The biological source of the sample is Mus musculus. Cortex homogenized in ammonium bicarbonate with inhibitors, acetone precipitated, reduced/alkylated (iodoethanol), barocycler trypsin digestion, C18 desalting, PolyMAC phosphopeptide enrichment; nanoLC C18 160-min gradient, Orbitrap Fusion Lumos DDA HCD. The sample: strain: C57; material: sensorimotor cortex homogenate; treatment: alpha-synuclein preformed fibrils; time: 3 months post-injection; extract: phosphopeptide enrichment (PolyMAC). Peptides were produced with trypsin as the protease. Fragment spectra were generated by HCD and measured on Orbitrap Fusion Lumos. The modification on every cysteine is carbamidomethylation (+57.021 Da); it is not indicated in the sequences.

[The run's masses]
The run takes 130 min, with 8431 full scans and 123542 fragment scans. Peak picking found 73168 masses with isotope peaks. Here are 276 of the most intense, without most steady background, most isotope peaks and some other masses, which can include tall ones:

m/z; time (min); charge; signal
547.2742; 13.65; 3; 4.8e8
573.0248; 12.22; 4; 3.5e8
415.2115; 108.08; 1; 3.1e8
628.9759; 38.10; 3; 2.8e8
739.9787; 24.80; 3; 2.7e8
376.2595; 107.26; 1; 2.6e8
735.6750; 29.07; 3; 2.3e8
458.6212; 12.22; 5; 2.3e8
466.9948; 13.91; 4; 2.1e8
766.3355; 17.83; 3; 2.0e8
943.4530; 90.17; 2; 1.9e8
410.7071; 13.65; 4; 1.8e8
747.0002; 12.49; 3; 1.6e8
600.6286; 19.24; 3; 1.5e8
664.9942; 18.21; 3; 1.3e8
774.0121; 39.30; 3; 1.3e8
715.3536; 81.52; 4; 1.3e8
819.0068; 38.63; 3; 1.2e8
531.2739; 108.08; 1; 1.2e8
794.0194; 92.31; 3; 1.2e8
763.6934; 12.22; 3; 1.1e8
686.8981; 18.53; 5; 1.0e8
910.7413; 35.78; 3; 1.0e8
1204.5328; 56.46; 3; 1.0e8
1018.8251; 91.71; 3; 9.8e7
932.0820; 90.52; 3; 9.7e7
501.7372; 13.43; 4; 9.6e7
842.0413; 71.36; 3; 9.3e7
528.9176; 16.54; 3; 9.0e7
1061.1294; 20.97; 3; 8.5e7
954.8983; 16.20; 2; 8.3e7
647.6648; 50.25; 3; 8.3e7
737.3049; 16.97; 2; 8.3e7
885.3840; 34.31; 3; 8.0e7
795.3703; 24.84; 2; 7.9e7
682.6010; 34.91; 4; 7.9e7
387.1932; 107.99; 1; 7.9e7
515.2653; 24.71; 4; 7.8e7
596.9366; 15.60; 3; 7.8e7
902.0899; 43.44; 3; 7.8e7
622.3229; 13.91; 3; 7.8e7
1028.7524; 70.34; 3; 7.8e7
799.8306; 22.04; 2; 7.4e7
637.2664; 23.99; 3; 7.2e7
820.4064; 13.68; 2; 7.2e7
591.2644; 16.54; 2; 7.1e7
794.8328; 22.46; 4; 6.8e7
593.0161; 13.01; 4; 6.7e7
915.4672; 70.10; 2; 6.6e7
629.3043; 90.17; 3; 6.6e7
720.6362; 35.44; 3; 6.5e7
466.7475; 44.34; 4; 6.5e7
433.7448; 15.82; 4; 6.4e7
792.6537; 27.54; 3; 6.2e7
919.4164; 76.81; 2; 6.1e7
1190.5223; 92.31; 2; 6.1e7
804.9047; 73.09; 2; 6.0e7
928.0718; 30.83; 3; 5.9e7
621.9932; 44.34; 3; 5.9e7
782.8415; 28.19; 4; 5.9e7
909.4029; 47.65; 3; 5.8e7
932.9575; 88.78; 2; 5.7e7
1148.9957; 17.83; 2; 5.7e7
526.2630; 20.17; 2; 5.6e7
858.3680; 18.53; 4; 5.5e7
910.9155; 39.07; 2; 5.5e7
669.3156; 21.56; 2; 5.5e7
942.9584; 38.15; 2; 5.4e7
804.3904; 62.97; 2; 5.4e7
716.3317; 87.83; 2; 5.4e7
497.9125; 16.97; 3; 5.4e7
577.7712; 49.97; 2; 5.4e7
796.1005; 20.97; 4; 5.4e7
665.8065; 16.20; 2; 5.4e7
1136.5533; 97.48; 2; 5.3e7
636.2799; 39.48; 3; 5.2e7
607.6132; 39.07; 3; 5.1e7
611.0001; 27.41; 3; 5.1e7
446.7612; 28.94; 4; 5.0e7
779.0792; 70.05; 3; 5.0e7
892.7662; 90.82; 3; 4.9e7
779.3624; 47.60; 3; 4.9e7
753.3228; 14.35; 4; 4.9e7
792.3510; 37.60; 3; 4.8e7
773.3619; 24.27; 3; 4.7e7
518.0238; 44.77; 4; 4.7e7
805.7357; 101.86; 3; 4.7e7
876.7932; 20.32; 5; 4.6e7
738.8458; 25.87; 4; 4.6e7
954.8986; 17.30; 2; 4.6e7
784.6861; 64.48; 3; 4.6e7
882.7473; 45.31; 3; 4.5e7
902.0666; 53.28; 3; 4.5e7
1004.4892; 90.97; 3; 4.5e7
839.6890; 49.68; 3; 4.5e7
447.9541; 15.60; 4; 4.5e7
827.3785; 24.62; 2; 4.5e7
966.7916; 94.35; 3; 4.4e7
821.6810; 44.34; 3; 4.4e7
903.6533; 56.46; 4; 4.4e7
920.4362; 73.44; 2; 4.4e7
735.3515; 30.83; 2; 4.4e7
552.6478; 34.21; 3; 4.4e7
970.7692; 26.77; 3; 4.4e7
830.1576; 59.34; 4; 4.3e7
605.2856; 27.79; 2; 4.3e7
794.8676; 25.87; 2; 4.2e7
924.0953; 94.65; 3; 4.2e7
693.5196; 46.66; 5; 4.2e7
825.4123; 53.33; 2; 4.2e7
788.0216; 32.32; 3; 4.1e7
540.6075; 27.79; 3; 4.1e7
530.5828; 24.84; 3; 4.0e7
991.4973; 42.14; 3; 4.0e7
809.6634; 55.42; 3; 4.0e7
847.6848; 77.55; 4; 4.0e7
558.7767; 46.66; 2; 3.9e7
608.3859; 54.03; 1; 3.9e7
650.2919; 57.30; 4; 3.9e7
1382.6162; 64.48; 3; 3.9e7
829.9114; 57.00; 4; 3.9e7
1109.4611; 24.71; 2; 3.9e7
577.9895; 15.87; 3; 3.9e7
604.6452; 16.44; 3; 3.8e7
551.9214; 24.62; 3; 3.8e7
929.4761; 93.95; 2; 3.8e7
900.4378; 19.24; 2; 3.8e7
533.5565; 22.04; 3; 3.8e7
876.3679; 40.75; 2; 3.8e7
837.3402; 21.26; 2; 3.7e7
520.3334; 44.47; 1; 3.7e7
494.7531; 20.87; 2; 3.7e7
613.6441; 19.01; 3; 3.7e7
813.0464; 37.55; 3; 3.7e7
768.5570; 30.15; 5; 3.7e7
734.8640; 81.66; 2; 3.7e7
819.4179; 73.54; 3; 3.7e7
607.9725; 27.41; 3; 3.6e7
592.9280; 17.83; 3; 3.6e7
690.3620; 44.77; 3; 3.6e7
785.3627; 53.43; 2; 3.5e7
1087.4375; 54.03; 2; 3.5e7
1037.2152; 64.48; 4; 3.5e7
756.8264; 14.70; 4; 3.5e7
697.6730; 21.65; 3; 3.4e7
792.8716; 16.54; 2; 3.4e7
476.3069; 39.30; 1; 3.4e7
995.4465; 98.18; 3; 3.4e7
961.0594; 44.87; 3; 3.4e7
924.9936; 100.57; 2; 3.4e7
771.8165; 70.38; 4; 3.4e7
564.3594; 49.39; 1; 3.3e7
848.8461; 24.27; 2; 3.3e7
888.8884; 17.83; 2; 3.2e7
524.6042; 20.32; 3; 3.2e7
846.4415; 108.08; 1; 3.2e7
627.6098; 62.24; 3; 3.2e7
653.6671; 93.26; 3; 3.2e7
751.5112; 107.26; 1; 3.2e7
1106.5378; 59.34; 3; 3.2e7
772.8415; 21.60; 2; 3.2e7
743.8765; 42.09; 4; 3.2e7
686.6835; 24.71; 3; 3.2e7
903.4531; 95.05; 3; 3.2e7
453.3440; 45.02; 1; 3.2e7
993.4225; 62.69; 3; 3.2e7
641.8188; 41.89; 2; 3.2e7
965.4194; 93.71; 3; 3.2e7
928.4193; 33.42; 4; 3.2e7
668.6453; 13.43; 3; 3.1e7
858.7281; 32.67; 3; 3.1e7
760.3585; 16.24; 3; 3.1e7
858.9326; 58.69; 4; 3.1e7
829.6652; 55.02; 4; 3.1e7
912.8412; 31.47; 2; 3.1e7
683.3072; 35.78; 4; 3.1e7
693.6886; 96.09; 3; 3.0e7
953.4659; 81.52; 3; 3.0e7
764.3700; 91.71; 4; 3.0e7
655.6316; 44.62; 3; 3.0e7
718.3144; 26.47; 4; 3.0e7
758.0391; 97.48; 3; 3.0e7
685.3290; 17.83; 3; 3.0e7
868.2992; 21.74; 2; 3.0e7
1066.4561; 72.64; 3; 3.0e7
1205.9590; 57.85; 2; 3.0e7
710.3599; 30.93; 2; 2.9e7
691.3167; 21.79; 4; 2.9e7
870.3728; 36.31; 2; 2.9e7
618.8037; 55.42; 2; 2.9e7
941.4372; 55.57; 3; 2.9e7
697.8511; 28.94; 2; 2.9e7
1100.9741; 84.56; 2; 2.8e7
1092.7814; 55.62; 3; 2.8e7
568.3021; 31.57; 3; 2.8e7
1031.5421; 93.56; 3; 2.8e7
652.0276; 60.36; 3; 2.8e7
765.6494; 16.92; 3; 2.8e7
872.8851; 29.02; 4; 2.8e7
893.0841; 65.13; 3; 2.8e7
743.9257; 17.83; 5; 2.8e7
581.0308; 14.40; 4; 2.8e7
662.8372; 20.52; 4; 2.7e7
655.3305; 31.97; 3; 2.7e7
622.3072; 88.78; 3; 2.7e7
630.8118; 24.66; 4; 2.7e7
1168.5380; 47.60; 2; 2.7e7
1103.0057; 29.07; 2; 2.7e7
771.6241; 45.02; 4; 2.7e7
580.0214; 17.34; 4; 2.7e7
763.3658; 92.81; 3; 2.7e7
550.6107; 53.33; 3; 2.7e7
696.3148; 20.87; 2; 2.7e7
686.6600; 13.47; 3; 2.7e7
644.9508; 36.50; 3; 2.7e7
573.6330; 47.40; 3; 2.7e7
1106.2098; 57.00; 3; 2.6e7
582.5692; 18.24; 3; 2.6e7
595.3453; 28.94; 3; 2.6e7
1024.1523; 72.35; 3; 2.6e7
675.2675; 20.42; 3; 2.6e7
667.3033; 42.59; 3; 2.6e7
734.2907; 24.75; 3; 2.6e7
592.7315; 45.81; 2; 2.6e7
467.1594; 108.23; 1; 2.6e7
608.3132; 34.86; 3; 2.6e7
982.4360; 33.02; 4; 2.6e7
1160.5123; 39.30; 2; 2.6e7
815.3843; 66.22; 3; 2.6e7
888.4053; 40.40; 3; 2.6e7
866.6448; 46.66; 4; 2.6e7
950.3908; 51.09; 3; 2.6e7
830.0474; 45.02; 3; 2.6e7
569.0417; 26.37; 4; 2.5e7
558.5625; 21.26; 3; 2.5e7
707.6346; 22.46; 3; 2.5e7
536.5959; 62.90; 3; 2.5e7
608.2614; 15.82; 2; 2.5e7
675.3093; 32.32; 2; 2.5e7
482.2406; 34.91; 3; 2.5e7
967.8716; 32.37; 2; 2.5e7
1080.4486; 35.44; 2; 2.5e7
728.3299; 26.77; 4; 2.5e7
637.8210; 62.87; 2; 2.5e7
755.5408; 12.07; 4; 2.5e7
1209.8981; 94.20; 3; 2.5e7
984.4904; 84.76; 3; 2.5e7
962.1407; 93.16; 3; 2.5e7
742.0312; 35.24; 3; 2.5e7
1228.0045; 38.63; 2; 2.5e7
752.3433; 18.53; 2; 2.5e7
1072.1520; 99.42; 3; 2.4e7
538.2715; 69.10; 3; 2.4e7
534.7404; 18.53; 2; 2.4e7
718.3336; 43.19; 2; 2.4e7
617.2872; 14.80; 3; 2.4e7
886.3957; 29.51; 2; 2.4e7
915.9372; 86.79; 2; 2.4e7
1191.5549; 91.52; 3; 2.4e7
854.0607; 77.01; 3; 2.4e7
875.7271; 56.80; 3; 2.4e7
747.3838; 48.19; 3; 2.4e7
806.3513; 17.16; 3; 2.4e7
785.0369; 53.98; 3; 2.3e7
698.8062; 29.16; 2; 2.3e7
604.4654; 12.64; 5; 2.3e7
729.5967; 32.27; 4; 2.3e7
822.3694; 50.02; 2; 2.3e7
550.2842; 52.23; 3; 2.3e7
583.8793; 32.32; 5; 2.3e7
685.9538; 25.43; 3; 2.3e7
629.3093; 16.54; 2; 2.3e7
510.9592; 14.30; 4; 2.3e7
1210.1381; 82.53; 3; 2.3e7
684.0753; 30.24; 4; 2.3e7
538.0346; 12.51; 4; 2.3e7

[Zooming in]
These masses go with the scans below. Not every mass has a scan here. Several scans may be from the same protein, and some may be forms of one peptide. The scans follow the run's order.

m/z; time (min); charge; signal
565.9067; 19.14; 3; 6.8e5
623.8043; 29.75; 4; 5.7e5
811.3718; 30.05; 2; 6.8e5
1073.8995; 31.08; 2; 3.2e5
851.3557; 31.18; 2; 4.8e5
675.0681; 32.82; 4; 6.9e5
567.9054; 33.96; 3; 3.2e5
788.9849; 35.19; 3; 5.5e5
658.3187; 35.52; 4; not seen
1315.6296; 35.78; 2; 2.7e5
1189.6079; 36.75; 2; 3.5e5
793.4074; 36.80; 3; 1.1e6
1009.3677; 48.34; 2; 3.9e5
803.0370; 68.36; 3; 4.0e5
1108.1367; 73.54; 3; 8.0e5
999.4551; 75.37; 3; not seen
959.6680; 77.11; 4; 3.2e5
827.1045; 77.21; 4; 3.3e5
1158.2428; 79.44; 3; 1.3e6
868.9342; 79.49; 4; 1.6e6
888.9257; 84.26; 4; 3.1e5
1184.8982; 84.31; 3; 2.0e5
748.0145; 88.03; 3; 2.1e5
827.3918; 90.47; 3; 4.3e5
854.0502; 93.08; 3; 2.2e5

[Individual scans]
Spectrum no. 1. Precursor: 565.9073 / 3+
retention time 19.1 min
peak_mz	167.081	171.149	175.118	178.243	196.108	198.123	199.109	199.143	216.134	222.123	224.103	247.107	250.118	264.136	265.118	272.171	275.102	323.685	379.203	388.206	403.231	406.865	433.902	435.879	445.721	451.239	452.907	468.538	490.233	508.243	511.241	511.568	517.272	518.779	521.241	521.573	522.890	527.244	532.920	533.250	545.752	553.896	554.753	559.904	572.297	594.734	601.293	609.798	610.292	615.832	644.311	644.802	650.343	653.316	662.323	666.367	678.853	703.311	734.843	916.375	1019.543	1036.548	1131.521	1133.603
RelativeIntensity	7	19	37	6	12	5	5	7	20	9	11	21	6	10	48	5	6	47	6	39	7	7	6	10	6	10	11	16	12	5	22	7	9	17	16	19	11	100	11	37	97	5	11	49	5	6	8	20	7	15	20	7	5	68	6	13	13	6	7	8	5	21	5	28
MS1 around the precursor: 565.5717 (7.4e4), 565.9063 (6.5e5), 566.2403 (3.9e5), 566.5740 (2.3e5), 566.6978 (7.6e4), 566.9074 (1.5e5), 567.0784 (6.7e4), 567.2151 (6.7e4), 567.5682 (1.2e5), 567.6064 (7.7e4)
Interpretation: EYSKS[Phospho]MDESRLDR, 0.99
Source protein: Ras/Rap GTPase-activating protein SynGAP (Syngap1, F6SEU4)
Fragment matches: [(545.752, "y9-H3PO4++"), (653.316, "y11-H3PO4++"), (559.904, "prec-H2O+++"), (265.118, "a2"), (323.685, "y5++"), (388.206, "y6++"), (533.250, "prec-H3PO4+++"), (175.118, "y1"), (511.241, "y8++"), (609.798, "y10-H3PO4++"), (216.134, "internal SK"), (468.538, "y11+++"), (490.233, "b4-H2O"), (522.890, "y12+++"), (403.231, "y3"), (734.843, "y12-H3PO4++"), (379.203, "y6-H2O++"), (445.721, "y7++"), (594.734, "y9++"), (275.102, "b2-H2O"), (508.243, "b4"), (198.123, "internal SK-H2O")]

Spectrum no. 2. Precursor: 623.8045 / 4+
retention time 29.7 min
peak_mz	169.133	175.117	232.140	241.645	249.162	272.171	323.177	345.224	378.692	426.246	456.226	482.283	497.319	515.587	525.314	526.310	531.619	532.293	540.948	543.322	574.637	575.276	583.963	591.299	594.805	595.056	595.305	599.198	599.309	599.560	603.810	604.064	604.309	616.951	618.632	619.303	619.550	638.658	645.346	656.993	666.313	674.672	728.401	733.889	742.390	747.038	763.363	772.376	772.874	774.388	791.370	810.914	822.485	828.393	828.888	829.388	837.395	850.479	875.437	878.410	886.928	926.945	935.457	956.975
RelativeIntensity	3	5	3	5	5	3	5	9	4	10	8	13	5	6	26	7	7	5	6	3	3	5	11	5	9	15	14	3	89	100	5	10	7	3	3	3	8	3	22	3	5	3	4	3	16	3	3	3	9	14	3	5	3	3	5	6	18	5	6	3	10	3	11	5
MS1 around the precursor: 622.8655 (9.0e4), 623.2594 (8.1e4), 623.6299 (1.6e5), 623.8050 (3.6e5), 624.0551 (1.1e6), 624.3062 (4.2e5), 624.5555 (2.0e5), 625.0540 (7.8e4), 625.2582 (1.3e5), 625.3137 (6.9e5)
Interpretation: RTVS[Phospho]VPVEGRPHGEHEYHLGR, 0.65; or RT[Phospho]VSVPVEGRPHGEHEYHLGR, 0.35
Source protein: Ras/Rap GTPase-activating protein SynGAP (Syngap1, F6SEU4)
Fragment matches (best match): [(599.560, "prec-H3PO4++++ iso1"), (599.309, "prec-H3PO4++++"), (525.314, "b5-H3PO4"), (645.346, "y5"), (837.395, "y14++"), (742.390, "b14-H3PO4++"), (774.388, "y6"), (482.283, "y4"), (935.457, "y16++"), (886.928, "y15++"), (426.246, "b4-H3PO4"), (772.874, "y13++"), (345.224, "y3"), (456.226, "y7++"), (619.550, "prec-NH3++++"), (515.587, "y13+++"), (875.437, "b16-H3PO4++"), (829.388, "y14-NH3++ iso1"), (850.479, "b8-H3PO4"), (828.888, "y14-NH3++"), (810.914, "b15-H3PO4++"), (956.975, "b17-H3PO4++"), (323.177, "y5++"), (241.645, "y4++"), (666.313, "y11++"), (175.117, "y1"), (378.692, "y6-H2O++"), (232.140, "y2"), (656.993, "y17+++"), (828.393, "y14-H2O++"), (926.945, "y16-NH3++"), (619.303, "prec-H2O++++"), (791.370, "b14++"), (878.410, "y15-NH3++")]

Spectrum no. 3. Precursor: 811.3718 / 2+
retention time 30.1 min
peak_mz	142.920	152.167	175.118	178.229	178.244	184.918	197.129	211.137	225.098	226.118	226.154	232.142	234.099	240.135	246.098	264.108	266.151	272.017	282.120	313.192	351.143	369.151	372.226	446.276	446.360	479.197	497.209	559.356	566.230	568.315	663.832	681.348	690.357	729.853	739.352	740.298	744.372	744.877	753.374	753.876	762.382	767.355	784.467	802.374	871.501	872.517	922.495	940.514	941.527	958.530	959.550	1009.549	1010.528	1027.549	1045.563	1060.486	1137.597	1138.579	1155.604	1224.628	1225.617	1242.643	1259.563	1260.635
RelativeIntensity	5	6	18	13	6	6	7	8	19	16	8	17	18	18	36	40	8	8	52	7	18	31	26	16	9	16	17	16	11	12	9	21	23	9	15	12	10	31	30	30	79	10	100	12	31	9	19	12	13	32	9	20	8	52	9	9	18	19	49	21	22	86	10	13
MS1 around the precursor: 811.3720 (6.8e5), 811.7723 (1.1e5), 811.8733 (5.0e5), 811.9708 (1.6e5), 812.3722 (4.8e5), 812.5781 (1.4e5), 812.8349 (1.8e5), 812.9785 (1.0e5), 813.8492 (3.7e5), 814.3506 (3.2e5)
Interpretation: GSHSQS[Phospho]SSPGALTLGR, 0.90; or GSHSQSS[Phospho]SPGALTLGR, 0.10
Source protein: Synapsin-1 (Syn1, O88935)
Fragment matches (best match): [(784.467, "y8"), (1242.643, "y13-H3PO4"), (762.382, "prec-H3PO4++"), (282.120, "b3"), (1027.549, "y11-H3PO4"), (1155.604, "y12-H3PO4"), (264.108, "b3-H2O"), (958.530, "y10"), (871.501, "y9"), (369.151, "b4"), (690.357, "y14-H3PO4++"), (225.098, "internal SH"), (351.143, "b4-H2O"), (175.118, "y1"), (232.142, "y2"), (497.209, "b5"), (226.118, "internal PGA"), (446.276, "y4"), (559.356, "y5"), (479.197, "b5-H2O"), (739.352, "y14++"), (740.298, "b8-H3PO4"), (940.514, "y10-H2O"), (802.374, "prec-H2O++"), (566.230, "b6-H3PO4")]

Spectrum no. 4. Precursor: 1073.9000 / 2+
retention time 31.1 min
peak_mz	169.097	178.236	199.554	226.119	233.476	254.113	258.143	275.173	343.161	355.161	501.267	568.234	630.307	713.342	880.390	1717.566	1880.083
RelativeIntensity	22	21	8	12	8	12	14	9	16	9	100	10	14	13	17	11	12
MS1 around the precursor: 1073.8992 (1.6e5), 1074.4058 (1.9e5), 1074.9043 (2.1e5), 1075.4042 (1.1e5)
Interpretation: unknown

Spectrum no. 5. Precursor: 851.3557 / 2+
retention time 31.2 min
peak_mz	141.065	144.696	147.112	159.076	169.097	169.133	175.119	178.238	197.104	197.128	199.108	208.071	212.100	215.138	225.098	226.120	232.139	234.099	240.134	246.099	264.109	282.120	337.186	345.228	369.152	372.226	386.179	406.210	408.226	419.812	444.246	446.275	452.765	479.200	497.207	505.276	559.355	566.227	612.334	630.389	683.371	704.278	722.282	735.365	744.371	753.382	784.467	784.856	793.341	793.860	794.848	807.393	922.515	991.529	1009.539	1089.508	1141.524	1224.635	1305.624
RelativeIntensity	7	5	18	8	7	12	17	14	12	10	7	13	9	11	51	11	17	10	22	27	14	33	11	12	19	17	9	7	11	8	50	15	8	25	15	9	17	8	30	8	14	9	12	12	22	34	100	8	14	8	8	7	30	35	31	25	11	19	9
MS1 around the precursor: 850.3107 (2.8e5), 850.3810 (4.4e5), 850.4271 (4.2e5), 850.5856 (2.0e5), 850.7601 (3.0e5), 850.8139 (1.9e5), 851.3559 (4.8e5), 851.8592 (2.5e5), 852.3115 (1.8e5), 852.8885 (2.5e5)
Against scan 3, the neutral mass is about 79.97 Da heavier. The peaks in common include scan 3's b3, b4, b5, y1, y2, y4, y5 and y8.
Interpretation: GSHSQS[Phospho]SS[Phospho]PGALTLGR, 0.60; or GSHSQSS[Phospho]S[Phospho]PGALTLGR, 0.25; or GSHSQS[Phospho]S[Phospho]SPGALTLGR, 0.15
Source protein: Synapsin-1 (Syn1, O88935)
Fragment matches (best match): [(784.467, "y8"), (282.120, "b3"), (479.200, "b5-H2O"), (369.152, "b4"), (232.139, "y2"), (559.355, "y5"), (175.119, "y1"), (446.275, "y4"), (497.207, "b5"), (264.109, "b3-H2O"), (345.228, "y3"), (226.120, "internal PGA"), (566.227, "b6-H3PO4"), (630.389, "y6")]

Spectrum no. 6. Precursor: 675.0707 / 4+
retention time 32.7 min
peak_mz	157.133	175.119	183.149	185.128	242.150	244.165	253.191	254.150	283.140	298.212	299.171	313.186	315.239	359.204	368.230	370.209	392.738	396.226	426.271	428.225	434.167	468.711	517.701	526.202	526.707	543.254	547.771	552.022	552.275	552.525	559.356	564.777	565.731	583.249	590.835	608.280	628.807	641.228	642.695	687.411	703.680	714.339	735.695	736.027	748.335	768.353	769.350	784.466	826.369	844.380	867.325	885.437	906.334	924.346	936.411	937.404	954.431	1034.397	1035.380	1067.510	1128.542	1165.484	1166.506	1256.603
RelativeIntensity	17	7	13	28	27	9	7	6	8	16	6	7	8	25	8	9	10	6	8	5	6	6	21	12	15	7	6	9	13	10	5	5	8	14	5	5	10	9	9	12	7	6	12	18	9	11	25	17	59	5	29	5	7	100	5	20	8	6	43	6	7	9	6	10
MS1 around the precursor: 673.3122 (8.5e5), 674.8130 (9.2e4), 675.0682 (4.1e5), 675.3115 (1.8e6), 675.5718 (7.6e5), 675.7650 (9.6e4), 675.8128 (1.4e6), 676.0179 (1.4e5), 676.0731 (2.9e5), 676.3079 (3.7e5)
Interpretation: [Gln->pyro-Glu]-QPQRDAS[Phospho]PGRGSHSQSSSPGALTLGR, 0.30; or [Gln->pyro-Glu]-QPQRDASPGRGSHSQSSS[Phospho]PGALTLGR, 0.15
Source protein: Synapsin-1 (Syn1, O88935), if the peptide is right
Fragment matches (best match): [(784.466, "y8"), (687.411, "y7"), (392.738, "y8++"), (748.335, "b7-H3PO4"), (175.119, "y1"), (559.356, "y5"), (608.280, "b5")]

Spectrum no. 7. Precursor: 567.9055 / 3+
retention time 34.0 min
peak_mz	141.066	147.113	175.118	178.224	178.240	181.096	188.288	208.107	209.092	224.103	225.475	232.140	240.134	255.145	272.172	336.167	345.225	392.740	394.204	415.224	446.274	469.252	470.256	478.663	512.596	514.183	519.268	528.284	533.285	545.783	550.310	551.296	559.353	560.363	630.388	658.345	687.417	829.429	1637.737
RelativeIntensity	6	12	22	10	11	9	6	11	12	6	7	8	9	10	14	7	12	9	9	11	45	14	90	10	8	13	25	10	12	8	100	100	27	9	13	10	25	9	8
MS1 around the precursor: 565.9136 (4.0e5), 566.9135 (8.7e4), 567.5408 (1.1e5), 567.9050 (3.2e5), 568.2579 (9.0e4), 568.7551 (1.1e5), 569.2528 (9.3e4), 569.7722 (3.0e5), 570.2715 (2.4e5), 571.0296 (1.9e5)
Interpretation: GSHS[Phospho]QSSS[Phospho]PGALTLGR, 0.20; or GS[Phospho]HSQSSS[Phospho]PGALTLGR, 0.15; or GSHSQSS[Phospho]S[Phospho]PGALTLGR, 0.15; or GSHSQS[Phospho]SS[Phospho]PGALTLGR, 0.15
Source protein: Synapsin-1 (Syn1, O88935), if the peptide is right
Fragment matches (best match): [(446.274, "y4"), (559.353, "y5"), (687.417, "y7"), (175.118, "y1"), (630.388, "y6"), (345.225, "y3"), (392.740, "y8++"), (232.140, "y2")]

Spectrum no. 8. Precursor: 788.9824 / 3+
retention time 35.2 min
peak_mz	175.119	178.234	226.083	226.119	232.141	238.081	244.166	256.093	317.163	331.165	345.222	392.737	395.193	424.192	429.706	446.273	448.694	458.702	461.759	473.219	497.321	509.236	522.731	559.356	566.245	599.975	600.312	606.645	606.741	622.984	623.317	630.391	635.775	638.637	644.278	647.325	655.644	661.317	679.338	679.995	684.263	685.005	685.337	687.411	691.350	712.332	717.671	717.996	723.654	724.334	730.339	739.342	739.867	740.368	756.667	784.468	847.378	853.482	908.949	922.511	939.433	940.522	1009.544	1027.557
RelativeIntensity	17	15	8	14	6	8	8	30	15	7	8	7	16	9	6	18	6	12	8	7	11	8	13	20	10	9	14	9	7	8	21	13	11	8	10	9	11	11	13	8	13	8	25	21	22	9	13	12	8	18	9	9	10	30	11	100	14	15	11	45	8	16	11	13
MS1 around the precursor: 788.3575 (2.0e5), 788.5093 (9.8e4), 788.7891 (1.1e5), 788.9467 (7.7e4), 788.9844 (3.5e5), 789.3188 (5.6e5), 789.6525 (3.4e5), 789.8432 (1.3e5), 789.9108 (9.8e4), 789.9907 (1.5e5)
Compared with scan 3, the neutral mass is about 743.20 Da heavier. The peaks in common include scan 3's y1, y2, y4, y5 and y8.
Interpretation: DAS[Phospho]PGRGSHS[Phospho]QSSS[Phospho]PGALTLGR, 0.75; or DASPGRGS[Phospho]HS[Phospho]QSSS[Phospho]PGALTLGR, 0.10; or DAS[Phospho]PGRGSHSQS[Phospho]SS[Phospho]PGALTLGR, 0.05
Source protein: Synapsin-1 (Syn1, O88935)
Fragment matches (best match): [(784.468, "y8"), (256.093, "b3-H3PO4"), (687.411, "y7"), (559.356, "y5"), (446.273, "y4"), (175.119, "y1"), (940.522, "y10-H3PO4"), (853.482, "y9-H3PO4"), (847.378, "b9-H3PO4"), (226.119, "internal PGA"), (630.391, "y6"), (1027.557, "y11-H3PO4"), (424.192, "b9-H3PO4++"), (730.339, "y14-H3PO4++"), (345.222, "y3"), (392.737, "y8++"), (232.141, "y2")]

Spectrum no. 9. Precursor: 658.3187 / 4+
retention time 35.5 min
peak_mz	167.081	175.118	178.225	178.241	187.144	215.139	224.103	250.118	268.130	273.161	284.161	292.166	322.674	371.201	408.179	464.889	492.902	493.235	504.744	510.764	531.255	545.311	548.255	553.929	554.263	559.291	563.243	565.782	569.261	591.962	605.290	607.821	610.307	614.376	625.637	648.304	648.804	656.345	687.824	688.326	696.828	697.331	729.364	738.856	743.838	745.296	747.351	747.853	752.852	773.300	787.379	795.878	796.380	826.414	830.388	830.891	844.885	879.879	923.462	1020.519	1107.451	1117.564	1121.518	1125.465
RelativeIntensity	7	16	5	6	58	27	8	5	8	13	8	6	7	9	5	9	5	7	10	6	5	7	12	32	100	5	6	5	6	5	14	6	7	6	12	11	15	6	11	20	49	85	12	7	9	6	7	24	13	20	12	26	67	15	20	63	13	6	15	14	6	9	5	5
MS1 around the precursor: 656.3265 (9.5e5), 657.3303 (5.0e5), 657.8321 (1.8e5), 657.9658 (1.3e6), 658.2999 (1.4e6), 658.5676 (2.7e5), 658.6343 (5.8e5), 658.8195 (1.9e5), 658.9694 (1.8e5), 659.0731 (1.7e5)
Interpretation: ARSSY[Phospho]GAPPSAPPPPPPPPPQGGSQR, 0.85
Source protein: Transmembrane protein 121B (Tmem121b, Q99MX7)
Fragment matches: [(773.300, "b7"), (175.118, "y1"), (923.462, "y9"), (826.414, "y8"), (1020.519, "y10"), (729.364, "y7"), (1117.564, "y11"), (510.764, "y10++"), (607.821, "y12++"), (563.243, "b11++"), (745.296, "a7"), (656.345, "y13++"), (1107.451, "b11-H2O"), (1125.465, "b11"), (559.291, "y11++")]

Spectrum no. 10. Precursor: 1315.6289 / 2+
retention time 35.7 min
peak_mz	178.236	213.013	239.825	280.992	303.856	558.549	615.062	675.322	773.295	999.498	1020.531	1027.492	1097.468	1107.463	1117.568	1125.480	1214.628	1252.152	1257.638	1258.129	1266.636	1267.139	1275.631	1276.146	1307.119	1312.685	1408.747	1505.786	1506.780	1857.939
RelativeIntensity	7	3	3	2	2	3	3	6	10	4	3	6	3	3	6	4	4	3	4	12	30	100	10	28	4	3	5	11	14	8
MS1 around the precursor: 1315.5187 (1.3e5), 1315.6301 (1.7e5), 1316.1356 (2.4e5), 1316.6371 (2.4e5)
Interpretation: ARSS[Phospho]YGAPPSAPPPPPPPPPQGGSQR, 0.30; or ARS[Phospho]SYGAPPSAPPPPPPPPPQGGSQR, 0.30
Source protein: Transmembrane protein 121B (Tmem121b, Q99MX7), if the peptide is right
Fragment matches (best match): [(1266.636, "prec-H3PO4++"), (1506.780, "y15 iso1"), (1505.786, "y15"), (773.295, "b7"), (1857.939, "y19"), (675.322, "b7-H3PO4"), (1117.568, "y11"), (1027.492, "b11-H3PO4"), (1408.747, "y14"), (1214.628, "y12"), (1125.480, "b11"), (1307.119, "prec-NH3++"), (1020.531, "y10"), (1107.463, "b11-H2O")]

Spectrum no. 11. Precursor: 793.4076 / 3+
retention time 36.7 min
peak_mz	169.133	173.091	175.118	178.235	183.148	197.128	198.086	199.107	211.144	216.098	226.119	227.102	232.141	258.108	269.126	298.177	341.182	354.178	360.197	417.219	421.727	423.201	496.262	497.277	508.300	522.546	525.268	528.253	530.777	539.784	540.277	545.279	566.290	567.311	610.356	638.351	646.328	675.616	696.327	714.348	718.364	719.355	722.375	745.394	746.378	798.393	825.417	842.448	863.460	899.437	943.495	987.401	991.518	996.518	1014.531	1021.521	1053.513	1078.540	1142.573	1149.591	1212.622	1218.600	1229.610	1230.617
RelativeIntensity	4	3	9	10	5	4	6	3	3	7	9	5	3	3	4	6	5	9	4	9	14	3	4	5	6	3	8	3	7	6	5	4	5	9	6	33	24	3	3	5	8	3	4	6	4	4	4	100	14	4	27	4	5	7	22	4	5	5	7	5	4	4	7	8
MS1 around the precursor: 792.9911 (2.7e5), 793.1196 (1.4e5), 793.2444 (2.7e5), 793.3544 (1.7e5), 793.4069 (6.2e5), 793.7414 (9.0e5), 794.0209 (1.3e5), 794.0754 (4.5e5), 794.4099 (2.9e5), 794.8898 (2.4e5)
Interpretation: LPSPTAAPQQSASQATPVTQGQGR, 0.99
Source protein: Synapsin-1 (Syn1, O88935)
Fragment matches: [(842.448, "y8"), (638.351, "b7"), (943.495, "y9"), (646.328, "y6"), (1014.531, "y10"), (863.460, "b9"), (421.727, "y8++"), (567.311, "b6"), (354.178, "internal PQQ"), (175.118, "y1"), (226.119, "internal PQ"), (417.219, "y4"), (525.268, "internal PSPTAA"), (1230.617, "y12 iso1"), (1142.573, "y11"), (216.098, "internal QS"), (1229.610, "y12"), (996.518, "y10-H2O"), (745.394, "y7"), (610.356, "a7"), (198.086, "internal QS-H2O"), (298.177, "b3"), (991.518, "b10"), (566.290, "internal PTAAPQ"), (341.182, "internal PTAA"), (1078.540, "b11"), (1149.591, "b12"), (183.148, "a2"), (1218.600, "b13-H2O"), (545.279, "y5"), (169.133, "internal PV-CO"), (197.128, "internal PV"), (360.197, "y3"), (825.417, "y8-NH3"), (173.091, "internal TA"), (528.253, "y5-NH3"), (211.144, "b2"), (199.107, "internal PT"), (232.141, "y2")]

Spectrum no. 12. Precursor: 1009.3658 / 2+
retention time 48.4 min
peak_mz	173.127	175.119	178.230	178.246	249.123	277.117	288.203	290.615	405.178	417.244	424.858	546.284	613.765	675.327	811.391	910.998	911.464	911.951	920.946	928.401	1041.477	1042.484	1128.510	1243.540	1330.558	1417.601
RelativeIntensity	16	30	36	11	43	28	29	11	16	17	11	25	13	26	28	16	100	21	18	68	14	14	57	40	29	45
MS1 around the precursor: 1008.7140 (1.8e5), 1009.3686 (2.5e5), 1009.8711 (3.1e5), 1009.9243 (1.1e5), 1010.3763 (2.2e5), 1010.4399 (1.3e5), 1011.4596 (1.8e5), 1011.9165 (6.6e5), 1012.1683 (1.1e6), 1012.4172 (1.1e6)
Interpretation: FEQSSDS[Phospho]ISS[Phospho]DEEELR, 0.20; or FEQSSDS[Phospho]IS[Phospho]SDEEELR, 0.15; or FEQSS[Phospho]DSIS[Phospho]SDEEELR, 0.10; or FEQSSDSIS[Phospho]S[Phospho]DEEELR, 0.10
Source protein: RUN domain-containing protein 3B (Rundc3b, Q6PDC0), if the peptide is right
Fragment matches (best match): [(249.123, "a2"), (175.119, "y1"), (288.203, "y2"), (277.117, "b2"), (675.327, "y5"), (546.284, "y4"), (417.244, "y3"), (405.178, "b3")]

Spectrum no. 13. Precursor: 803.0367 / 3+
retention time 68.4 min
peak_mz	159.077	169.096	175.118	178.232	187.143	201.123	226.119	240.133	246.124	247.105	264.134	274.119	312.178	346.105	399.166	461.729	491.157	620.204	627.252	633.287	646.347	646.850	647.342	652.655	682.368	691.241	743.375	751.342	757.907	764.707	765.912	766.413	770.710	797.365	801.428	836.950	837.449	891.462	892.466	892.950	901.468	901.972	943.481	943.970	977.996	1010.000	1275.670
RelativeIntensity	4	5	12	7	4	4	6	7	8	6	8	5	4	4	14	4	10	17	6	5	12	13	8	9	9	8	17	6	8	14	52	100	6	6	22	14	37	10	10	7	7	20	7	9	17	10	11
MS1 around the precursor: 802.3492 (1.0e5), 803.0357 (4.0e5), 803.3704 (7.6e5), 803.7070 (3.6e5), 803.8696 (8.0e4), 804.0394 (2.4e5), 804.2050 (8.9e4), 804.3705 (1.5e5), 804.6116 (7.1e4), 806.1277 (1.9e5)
Interpretation: QYS[Phospho]M[Oxidation]EAAPAAPFRPSQGFLSR, 0.60; or QY[Phospho]SM[Oxidation]EAAPAAPFRPSQGFLSR, 0.25
Source protein: Ras/Rap GTPase-activating protein SynGAP (Syngap1, F6SEU4)
Fragment matches (best match): [(765.912, "y14++"), (801.428, "y15++"), (836.950, "y16++"), (646.850, "y11++ iso1"), (175.118, "y1"), (646.347, "y11++"), (892.466, "y17-H2O++"), (891.462, "y8"), (264.134, "a2"), (901.468, "y17++"), (892.950, "y17-NH3++"), (240.133, "internal AAP"), (797.365, "prec-NH3+++"), (274.119, "b2-H2O")]

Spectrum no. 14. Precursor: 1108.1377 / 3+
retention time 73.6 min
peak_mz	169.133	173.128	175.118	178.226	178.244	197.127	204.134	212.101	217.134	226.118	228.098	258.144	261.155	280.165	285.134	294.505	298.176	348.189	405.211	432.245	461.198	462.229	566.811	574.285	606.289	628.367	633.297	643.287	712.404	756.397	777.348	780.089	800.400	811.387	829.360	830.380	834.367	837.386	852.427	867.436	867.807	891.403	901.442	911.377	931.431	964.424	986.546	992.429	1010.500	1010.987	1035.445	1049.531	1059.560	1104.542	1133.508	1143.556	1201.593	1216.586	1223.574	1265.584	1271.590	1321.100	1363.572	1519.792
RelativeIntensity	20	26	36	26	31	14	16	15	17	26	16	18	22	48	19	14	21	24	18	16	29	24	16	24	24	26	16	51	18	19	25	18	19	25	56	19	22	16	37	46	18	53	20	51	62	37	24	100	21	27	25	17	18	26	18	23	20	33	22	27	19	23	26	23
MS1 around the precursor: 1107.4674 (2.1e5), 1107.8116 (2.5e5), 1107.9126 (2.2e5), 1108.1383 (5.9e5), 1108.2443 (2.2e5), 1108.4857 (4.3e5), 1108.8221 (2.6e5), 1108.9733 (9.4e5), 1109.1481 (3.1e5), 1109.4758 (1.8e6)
Interpretation: HFTEQWYPVTLPTGSGGS[Phospho]GGM[Oxidation]GSGGGGGSGGGSGGK as its M+1 isotope, 0.30; or HFTEQWYPVT[Phospho]LPTGSGGSGGM[Oxidation]GSGGGGGSGGGSGGK as its M+1 isotope, 0.25; or HFTEQWYPVTLPTGS[Phospho]GGSGGM[Oxidation]GSGGGGGSGGGSGGK as its M+1 isotope, 0.20; or HFTEQWYPVTLPT[Phospho]GSGGSGGM[Oxidation]GSGGGGGSGGGSGGK as its M+1 isotope, 0.15
Source protein: Ras/Rap GTPase-activating protein SynGAP (Syngap1, F6SEU4)
Fragment matches (best match): [(992.429, "b7"), (829.360, "b6"), (891.403, "y13"), (643.287, "b5"), (911.377, "y25-H3PO4++"), (280.165, "internal PVT-H2O"), (777.348, "y11"), (1035.445, "y15"), (462.229, "y6"), (606.289, "y8"), (348.189, "y4"), (261.155, "y3"), (834.367, "y12"), (298.176, "internal PVT"), (901.442, "b16++"), (285.134, "b2"), (1271.590, "b10-H2O"), (405.211, "y5"), (204.134, "y2")]

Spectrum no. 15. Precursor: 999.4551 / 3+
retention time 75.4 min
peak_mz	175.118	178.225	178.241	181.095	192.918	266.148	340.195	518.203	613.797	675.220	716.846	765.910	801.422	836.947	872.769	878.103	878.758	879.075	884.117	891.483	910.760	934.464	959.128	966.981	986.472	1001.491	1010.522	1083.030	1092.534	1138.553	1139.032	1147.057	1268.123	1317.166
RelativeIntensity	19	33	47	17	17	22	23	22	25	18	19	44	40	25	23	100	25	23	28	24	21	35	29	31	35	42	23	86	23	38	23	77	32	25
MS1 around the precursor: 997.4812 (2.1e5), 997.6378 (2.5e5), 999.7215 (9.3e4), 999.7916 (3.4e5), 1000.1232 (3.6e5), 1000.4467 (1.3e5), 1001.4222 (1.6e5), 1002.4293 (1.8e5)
Interpretation: S[Phospho]VPGGKQYS[Phospho]MEAAPAAPFRPSQGFLSR, 0.90
Source protein: Ras/Rap GTPase-activating protein SynGAP (Syngap1, F6SEU4)
Fragment matches: [(1083.030, "y20-H3PO4++"), (1147.057, "y21-H3PO4++"), (765.910, "y14++"), (1001.491, "y19-H3PO4++"), (801.422, "y15++"), (1268.123, "y24-H3PO4++"), (966.981, "y18++"), (836.947, "y16++"), (340.195, "internal PGGK"), (266.148, "b3-H3PO4"), (910.760, "y25+++"), (175.118, "y1")]

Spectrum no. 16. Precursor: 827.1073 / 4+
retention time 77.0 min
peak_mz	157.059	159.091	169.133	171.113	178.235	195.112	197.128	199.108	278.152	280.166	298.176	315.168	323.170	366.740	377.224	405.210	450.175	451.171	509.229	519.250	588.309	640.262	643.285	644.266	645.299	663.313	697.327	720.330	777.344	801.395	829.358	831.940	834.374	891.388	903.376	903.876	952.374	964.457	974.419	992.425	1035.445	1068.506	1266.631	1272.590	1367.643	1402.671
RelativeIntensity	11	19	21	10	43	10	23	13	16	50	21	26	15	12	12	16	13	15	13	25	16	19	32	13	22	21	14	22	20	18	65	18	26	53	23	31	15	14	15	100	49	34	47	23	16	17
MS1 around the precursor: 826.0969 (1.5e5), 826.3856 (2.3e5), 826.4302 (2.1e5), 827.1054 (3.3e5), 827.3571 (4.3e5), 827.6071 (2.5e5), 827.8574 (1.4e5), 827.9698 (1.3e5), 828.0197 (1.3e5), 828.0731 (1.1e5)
Interpretation: HFTEQWYPVTLPTGS[Phospho]GGSGGMGSGGGGGSGGGSGGK, 0.40; or HFTEQWYPVTLPTGSGGS[Phospho]GGMGSGGGGGSGGGSGGK, 0.30; or HFTEQWYPVTLPT[Phospho]GSGGSGGMGSGGGGGSGGGSGGK, 0.20
Source protein: Ras/Rap GTPase-activating protein SynGAP (Syngap1, F6SEU4)
Fragment matches (best match): [(992.425, "b7"), (829.358, "b6"), (891.388, "y13"), (280.166, "internal PVT-H2O"), (1035.445, "y15"), (643.285, "b5"), (903.876, "y25-H3PO4++ iso1"), (834.374, "y12"), (519.250, "y7"), (903.376, "y25-H3PO4++"), (197.128, "internal PV"), (1272.590, "b10-NH3"), (720.330, "y10"), (645.299, "b10++"), (169.133, "internal PV-CO"), (298.176, "internal PVT"), (663.313, "y9"), (777.344, "y11"), (159.091, "imm W"), (1402.671, "b11"), (405.210, "y5"), (952.374, "y25++"), (974.419, "b7-H2O"), (964.457, "b18-H3PO4++"), (199.108, "internal PT"), (509.229, "y15-H2O++"), (171.113, "internal PT-CO")]

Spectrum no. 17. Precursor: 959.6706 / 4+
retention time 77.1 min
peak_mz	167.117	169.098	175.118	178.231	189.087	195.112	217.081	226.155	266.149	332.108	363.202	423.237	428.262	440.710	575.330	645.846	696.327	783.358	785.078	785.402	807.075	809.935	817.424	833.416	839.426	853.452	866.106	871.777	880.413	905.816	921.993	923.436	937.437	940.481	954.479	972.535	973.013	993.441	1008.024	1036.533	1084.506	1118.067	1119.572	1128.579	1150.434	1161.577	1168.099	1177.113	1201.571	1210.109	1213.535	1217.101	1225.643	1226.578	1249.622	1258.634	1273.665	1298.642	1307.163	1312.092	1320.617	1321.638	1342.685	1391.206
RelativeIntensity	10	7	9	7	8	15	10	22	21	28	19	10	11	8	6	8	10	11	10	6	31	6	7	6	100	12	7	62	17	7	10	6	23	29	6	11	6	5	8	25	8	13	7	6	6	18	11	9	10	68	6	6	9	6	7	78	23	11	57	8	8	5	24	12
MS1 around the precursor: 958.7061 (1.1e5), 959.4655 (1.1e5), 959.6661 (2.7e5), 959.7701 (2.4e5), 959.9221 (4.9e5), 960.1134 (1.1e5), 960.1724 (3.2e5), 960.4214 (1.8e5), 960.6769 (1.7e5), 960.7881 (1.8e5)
Interpretation: SEDLSSGVPKPPAASILHS[Phospho]HS[Phospho]YSDEFGPSGTDFTR, 0.10; or SEDLSSGVPKPPAASILHS[Phospho]HSYS[Phospho]DEFGPSGTDFTR, 0.10; or SEDLSSGVPKPPAASILHSHS[Phospho]YS[Phospho]DEFGPSGTDFTR, 0.05; or SEDLS[Phospho]SGVPKPPAAS[Phospho]ILHSHSYSDEFGPSGTDFTR, 0.05
Source protein: Ras/Rap GTPase-activating protein SynGAP (Syngap1, F6SEU4), if the peptide is right
Fragment matches (best match): [(332.108, "b3"), (937.437, "y9"), (880.413, "y8"), (783.358, "y7"), (423.237, "y3"), (217.081, "b2"), (696.327, "y6"), (175.118, "y1"), (440.710, "y8++"), (189.087, "a2"), (1084.506, "y10"), (1150.434, "y19++"), (1213.535, "y11")]

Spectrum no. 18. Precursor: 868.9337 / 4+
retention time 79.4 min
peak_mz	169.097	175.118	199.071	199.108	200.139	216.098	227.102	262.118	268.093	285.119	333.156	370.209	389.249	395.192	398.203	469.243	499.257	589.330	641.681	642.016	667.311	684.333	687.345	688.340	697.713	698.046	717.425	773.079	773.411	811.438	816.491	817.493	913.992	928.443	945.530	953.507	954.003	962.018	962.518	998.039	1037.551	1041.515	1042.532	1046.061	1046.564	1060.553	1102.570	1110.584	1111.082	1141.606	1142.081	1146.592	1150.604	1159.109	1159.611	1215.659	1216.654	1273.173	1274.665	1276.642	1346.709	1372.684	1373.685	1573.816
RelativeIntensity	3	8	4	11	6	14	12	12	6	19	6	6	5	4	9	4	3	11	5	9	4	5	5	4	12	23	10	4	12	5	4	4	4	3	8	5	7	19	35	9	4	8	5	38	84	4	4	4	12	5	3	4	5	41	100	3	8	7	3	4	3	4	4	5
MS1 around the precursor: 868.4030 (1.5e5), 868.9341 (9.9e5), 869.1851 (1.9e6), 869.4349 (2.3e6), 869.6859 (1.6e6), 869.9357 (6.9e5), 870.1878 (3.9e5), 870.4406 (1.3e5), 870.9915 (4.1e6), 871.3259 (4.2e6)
Interpretation: SQS[Phospho]LTNAFNLPEPAPPRPSLSQDEVKAETIR, 0.85; or SQSLT[Phospho]NAFNLPEPAPPRPSLSQDEVKAETIR, 0.15
Source protein: Synapsin-1 (Syn1, O88935)
Fragment matches (best match): [(1159.611, "y21++ iso1"), (1046.564, "y19++ iso1"), (1159.109, "y21++"), (1046.061, "y19++"), (962.518, "y17++ iso1"), (698.046, "y19+++ iso1"), (285.119, "b3-H3PO4"), (962.018, "y17++"), (216.098, "b2"), (697.713, "y19+++"), (773.411, "y28++++"), (589.330, "y5"), (717.425, "y6"), (642.016, "y17+++ iso1"), (398.203, "b4-H3PO4"), (175.118, "y1"), (945.530, "y8"), (954.003, "y17-NH3++ iso1"), (333.156, "internal NAF"), (953.507, "y17-NH3++"), (1150.604, "y21-NH3++"), (389.249, "y3"), (641.681, "y17+++"), (684.333, "b7-H3PO4"), (1060.553, "y9"), (395.192, "internal PEPA"), (1037.551, "y19-NH3++"), (817.493, "y7 iso1"), (199.071, "b2-NH3"), (816.491, "y7"), (1110.584, "y20++"), (773.079, "y21+++"), (499.257, "b5-H3PO4"), (1215.659, "y22++")]

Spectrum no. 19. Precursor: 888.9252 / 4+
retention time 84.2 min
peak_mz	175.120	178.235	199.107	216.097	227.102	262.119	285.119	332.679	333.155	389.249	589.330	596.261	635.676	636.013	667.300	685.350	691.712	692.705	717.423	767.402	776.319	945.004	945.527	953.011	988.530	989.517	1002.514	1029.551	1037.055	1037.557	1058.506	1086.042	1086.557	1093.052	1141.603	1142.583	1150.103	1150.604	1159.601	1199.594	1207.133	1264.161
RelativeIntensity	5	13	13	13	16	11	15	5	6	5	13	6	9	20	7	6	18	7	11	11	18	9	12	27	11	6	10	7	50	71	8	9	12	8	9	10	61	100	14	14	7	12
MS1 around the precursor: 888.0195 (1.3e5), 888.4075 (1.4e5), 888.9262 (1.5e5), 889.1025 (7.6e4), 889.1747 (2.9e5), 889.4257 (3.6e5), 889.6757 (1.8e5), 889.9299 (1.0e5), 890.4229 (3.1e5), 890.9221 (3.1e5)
Interpretation: SQS[Phospho]LTNAFNLPEPAPPRPSLS[Phospho]QDEVKAETIR, 0.40; or SQS[Phospho]LTNAFNLPEPAPPRPS[Phospho]LSQDEVKAETIR, 0.30; or SQSLT[Phospho]NAFNLPEPAPPRPSLS[Phospho]QDEVKAETIR, 0.05; or SQSLT[Phospho]NAFNLPEPAPPRPS[Phospho]LSQDEVKAETIR, 0.05
Source protein: Synapsin-1 (Syn1, O88935)
Fragment matches (best match): [(1150.604, "y21-H3PO4++ iso1"), (1037.557, "y19-H3PO4++ iso1"), (1150.103, "y21-H3PO4++"), (1037.055, "y19-H3PO4++"), (953.011, "y17-H3PO4++"), (285.119, "b3-H3PO4"), (216.097, "b2"), (589.330, "y5"), (945.527, "y8"), (717.423, "y6"), (988.530, "y18-H3PO4++"), (1086.042, "y19++"), (333.155, "internal NAF"), (389.249, "y3"), (175.120, "y1")]

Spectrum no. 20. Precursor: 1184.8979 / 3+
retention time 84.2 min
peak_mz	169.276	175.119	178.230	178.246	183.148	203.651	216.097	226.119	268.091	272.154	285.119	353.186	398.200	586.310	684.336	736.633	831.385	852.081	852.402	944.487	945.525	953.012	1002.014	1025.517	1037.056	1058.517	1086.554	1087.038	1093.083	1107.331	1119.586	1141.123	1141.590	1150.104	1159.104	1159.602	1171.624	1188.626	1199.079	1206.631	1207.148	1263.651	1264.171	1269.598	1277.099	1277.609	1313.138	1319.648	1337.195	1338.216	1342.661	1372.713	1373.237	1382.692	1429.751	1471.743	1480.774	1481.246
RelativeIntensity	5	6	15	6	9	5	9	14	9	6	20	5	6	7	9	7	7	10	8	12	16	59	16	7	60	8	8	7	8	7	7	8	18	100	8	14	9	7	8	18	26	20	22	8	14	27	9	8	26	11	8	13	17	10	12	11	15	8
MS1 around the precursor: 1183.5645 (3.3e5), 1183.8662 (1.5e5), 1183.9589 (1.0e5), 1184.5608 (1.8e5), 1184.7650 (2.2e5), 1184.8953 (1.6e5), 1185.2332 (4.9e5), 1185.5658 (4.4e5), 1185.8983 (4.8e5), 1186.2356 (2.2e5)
Interpretation: SQS[Phospho]LTNAFNLPEPAPPRPS[Phospho]LSQDEVKAETIR, 0.35; or SQS[Phospho]LTNAFNLPEPAPPRPSLS[Phospho]QDEVKAETIR, 0.35; or SQSLT[Phospho]NAFNLPEPAPPRPS[Phospho]LSQDEVKAETIR, 0.05; or SQSLT[Phospho]NAFNLPEPAPPRPSLS[Phospho]QDEVKAETIR, 0.05
Source protein: Synapsin-1 (Syn1, O88935)
Fragment matches (best match): [(1150.104, "y21-H3PO4++"), (1037.056, "y19-H3PO4++"), (953.012, "y17-H3PO4++"), (1337.195, "y24-H3PO4++"), (1263.651, "y23-H3PO4++"), (285.119, "b3-H3PO4"), (1206.631, "y22-H3PO4++"), (1002.014, "y17++"), (945.525, "y8"), (1372.713, "y25-H3PO4++"), (944.487, "y16-H2O++"), (1429.751, "y26-H3PO4++"), (216.097, "b2"), (684.336, "b7-H3PO4"), (1199.079, "y21++"), (1058.517, "b10-H3PO4"), (1188.626, "y10"), (586.310, "y10-NH3++"), (831.385, "b8-H3PO4"), (398.200, "b4-H3PO4"), (175.119, "y1")]

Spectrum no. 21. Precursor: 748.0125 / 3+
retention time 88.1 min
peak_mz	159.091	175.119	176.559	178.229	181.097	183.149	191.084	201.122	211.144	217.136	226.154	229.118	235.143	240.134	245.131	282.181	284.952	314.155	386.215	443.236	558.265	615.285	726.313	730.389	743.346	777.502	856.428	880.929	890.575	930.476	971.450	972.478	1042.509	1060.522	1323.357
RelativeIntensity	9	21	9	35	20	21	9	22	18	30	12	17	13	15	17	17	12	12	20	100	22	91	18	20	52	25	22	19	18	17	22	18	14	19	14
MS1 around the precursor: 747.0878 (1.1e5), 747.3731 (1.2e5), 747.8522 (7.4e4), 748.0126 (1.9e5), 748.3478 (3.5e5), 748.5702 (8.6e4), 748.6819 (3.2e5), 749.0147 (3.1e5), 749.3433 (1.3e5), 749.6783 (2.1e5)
Interpretation: MLS[Phospho]VN[Deamidated]KSVSMLDLQGDGPGGR, 0.85
Source protein: Ras/Rap GTPase-activating protein SynGAP (Syngap1, F6SEU4)
Fragment matches: [(443.236, "y5"), (615.285, "y7"), (743.346, "y8"), (217.136, "a2"), (971.450, "y10"), (558.265, "y6"), (201.122, "internal LD-CO"), (856.428, "y9"), (175.119, "y1"), (386.215, "y4"), (1060.522, "b10-H3PO4"), (726.313, "y8-NH3"), (245.131, "b2"), (229.118, "internal LD"), (314.155, "b3-H3PO4")]

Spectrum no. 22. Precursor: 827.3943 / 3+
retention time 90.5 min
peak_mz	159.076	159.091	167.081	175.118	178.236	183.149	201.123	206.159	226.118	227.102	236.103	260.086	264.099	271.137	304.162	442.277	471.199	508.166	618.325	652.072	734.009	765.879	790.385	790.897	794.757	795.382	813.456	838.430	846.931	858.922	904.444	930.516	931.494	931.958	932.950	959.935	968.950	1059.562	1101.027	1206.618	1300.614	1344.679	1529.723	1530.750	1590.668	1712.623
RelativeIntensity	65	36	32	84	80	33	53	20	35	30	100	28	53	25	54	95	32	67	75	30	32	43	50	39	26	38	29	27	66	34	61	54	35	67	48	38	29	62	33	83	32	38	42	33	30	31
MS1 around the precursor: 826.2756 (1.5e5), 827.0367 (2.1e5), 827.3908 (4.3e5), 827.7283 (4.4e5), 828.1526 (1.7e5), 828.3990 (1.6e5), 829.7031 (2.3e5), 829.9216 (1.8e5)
Interpretation: SASGDTVFWGEHFEFNNLPAVR, 0.90
Source protein: Ras/Rap GTPase-activating protein SynGAP (Syngap1, F6SEU4)
Fragment matches: [(442.277, "y4"), (175.118, "y1"), (1206.618, "y10"), (931.958, "y15++"), (159.076, "b2"), (1059.562, "y9"), (930.516, "y8"), (1529.723, "y13"), (159.091, "imm W"), (471.199, "internal GEHF"), (260.086, "internal SGD")]

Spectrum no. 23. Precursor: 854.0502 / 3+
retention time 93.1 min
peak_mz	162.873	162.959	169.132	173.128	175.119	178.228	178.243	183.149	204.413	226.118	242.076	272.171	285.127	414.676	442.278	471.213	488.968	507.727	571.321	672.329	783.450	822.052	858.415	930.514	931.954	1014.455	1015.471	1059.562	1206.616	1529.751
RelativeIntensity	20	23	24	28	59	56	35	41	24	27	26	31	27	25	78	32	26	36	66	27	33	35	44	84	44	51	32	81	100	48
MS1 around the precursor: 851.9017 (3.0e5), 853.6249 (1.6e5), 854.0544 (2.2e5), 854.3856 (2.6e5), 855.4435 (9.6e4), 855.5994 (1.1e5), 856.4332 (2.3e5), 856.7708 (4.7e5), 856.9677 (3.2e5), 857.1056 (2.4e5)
Interpretation: S[Phospho]ASGDTVFWGEHFEFNNLPAVR, 0.45; or SAS[Phospho]GDTVFWGEHFEFNNLPAVR, 0.30; or SASGDT[Phospho]VFWGEHFEFNNLPAVR, 0.15
Source protein: Ras/Rap GTPase-activating protein SynGAP (Syngap1, F6SEU4)
Fragment matches (best match): [(1206.616, "y10"), (930.514, "y8"), (1059.562, "y9"), (442.278, "y4"), (175.119, "y1"), (1529.751, "y13"), (858.415, "y14++"), (931.954, "y15++"), (783.450, "y7")]

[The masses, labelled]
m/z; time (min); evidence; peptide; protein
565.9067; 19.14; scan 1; EYSKS[Phospho]MDESRLDR; Syngap1
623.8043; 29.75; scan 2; RTVS[Phospho]VPVEGRPHGEHEYHLGR (site uncertain); Syngap1
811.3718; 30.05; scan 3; GSHSQS[Phospho]SSPGALTLGR (site uncertain); Syn1
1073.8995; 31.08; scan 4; not assigned; -
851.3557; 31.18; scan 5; GSHSQS[Phospho]SS[Phospho]PGALTLGR (site uncertain); Syn1
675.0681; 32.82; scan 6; [Gln->pyro-Glu]-QPQRDAS[Phospho]PGRGSHSQSSSPGALTLGR (only a guess); Syn1, if the peptide is right
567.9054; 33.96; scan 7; GSHS[Phospho]QSSS[Phospho]PGALTLGR (only a guess); Syn1, if the peptide is right
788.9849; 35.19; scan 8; DAS[Phospho]PGRGSHS[Phospho]QSSS[Phospho]PGALTLGR (site uncertain); Syn1
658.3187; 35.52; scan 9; ARSSY[Phospho]GAPPSAPPPPPPPPPQGGSQR; Tmem121b
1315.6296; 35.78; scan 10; ARSS[Phospho]YGAPPSAPPPPPPPPPQGGSQR (only a guess); Tmem121b, if the peptide is right
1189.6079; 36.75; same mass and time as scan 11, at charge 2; LPSPTAAPQQSASQATPVTQGQGR; Syn1
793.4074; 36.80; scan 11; LPSPTAAPQQSASQATPVTQGQGR; Syn1
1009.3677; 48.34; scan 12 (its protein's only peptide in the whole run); FEQSSDS[Phospho]ISS[Phospho]DEEELR (only a guess); Rundc3b, if the peptide is right (rests on one peptide)
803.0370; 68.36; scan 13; QYS[Phospho]M[Oxidation]EAAPAAPFRPSQGFLSR (site uncertain); Syngap1
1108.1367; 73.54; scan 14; HFTEQWYPVTLPTGSGGS[Phospho]GGM[Oxidation]GSGGGGGSGGGSGGK as its M+1 isotope (site uncertain); Syngap1
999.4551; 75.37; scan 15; S[Phospho]VPGGKQYS[Phospho]MEAAPAAPFRPSQGFLSR; Syngap1
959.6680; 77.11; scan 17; SEDLSSGVPKPPAASILHS[Phospho]HS[Phospho]YSDEFGPSGTDFTR (only a guess); Syngap1, if the peptide is right
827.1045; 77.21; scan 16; HFTEQWYPVTLPTGS[Phospho]GGSGGMGSGGGGGSGGGSGGK (site uncertain); Syngap1
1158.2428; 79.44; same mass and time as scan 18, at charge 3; SQS[Phospho]LTNAFNLPEPAPPRPSLSQDEVKAETIR (site uncertain); Syn1
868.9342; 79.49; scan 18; SQS[Phospho]LTNAFNLPEPAPPRPSLSQDEVKAETIR (site uncertain); Syn1
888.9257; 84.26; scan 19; SQS[Phospho]LTNAFNLPEPAPPRPSLS[Phospho]QDEVKAETIR (site uncertain); Syn1
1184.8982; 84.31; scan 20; SQS[Phospho]LTNAFNLPEPAPPRPS[Phospho]LSQDEVKAETIR (site uncertain); Syn1
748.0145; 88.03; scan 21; MLS[Phospho]VN[Deamidated]KSVSMLDLQGDGPGGR; Syngap1
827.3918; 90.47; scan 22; SASGDTVFWGEHFEFNNLPAVR; Syngap1
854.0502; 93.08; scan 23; S[Phospho]ASGDTVFWGEHFEFNNLPAVR (site uncertain); Syngap1

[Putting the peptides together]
- Scans 1, 2, 13, 14, 15, 16, 21, 22 and 23: 7 peptides of Ras/Rap GTPase-activating protein SynGAP (Syngap1, F6SEU4). These scans cover residues 84-104, 109-135, 300-321, 357-392, 834-854 and 1179-1191 of its 1340 residues. Scan 17 may belong here too.
- Scans 3, 5, 8, 11, 18, 19 and 20: 4 peptides of Synapsin-1 (Syn1, O88935). These scans cover residues 425-446, 508-531 and 664-694 of its 706 residues. Scans 6 and 7 may belong here too.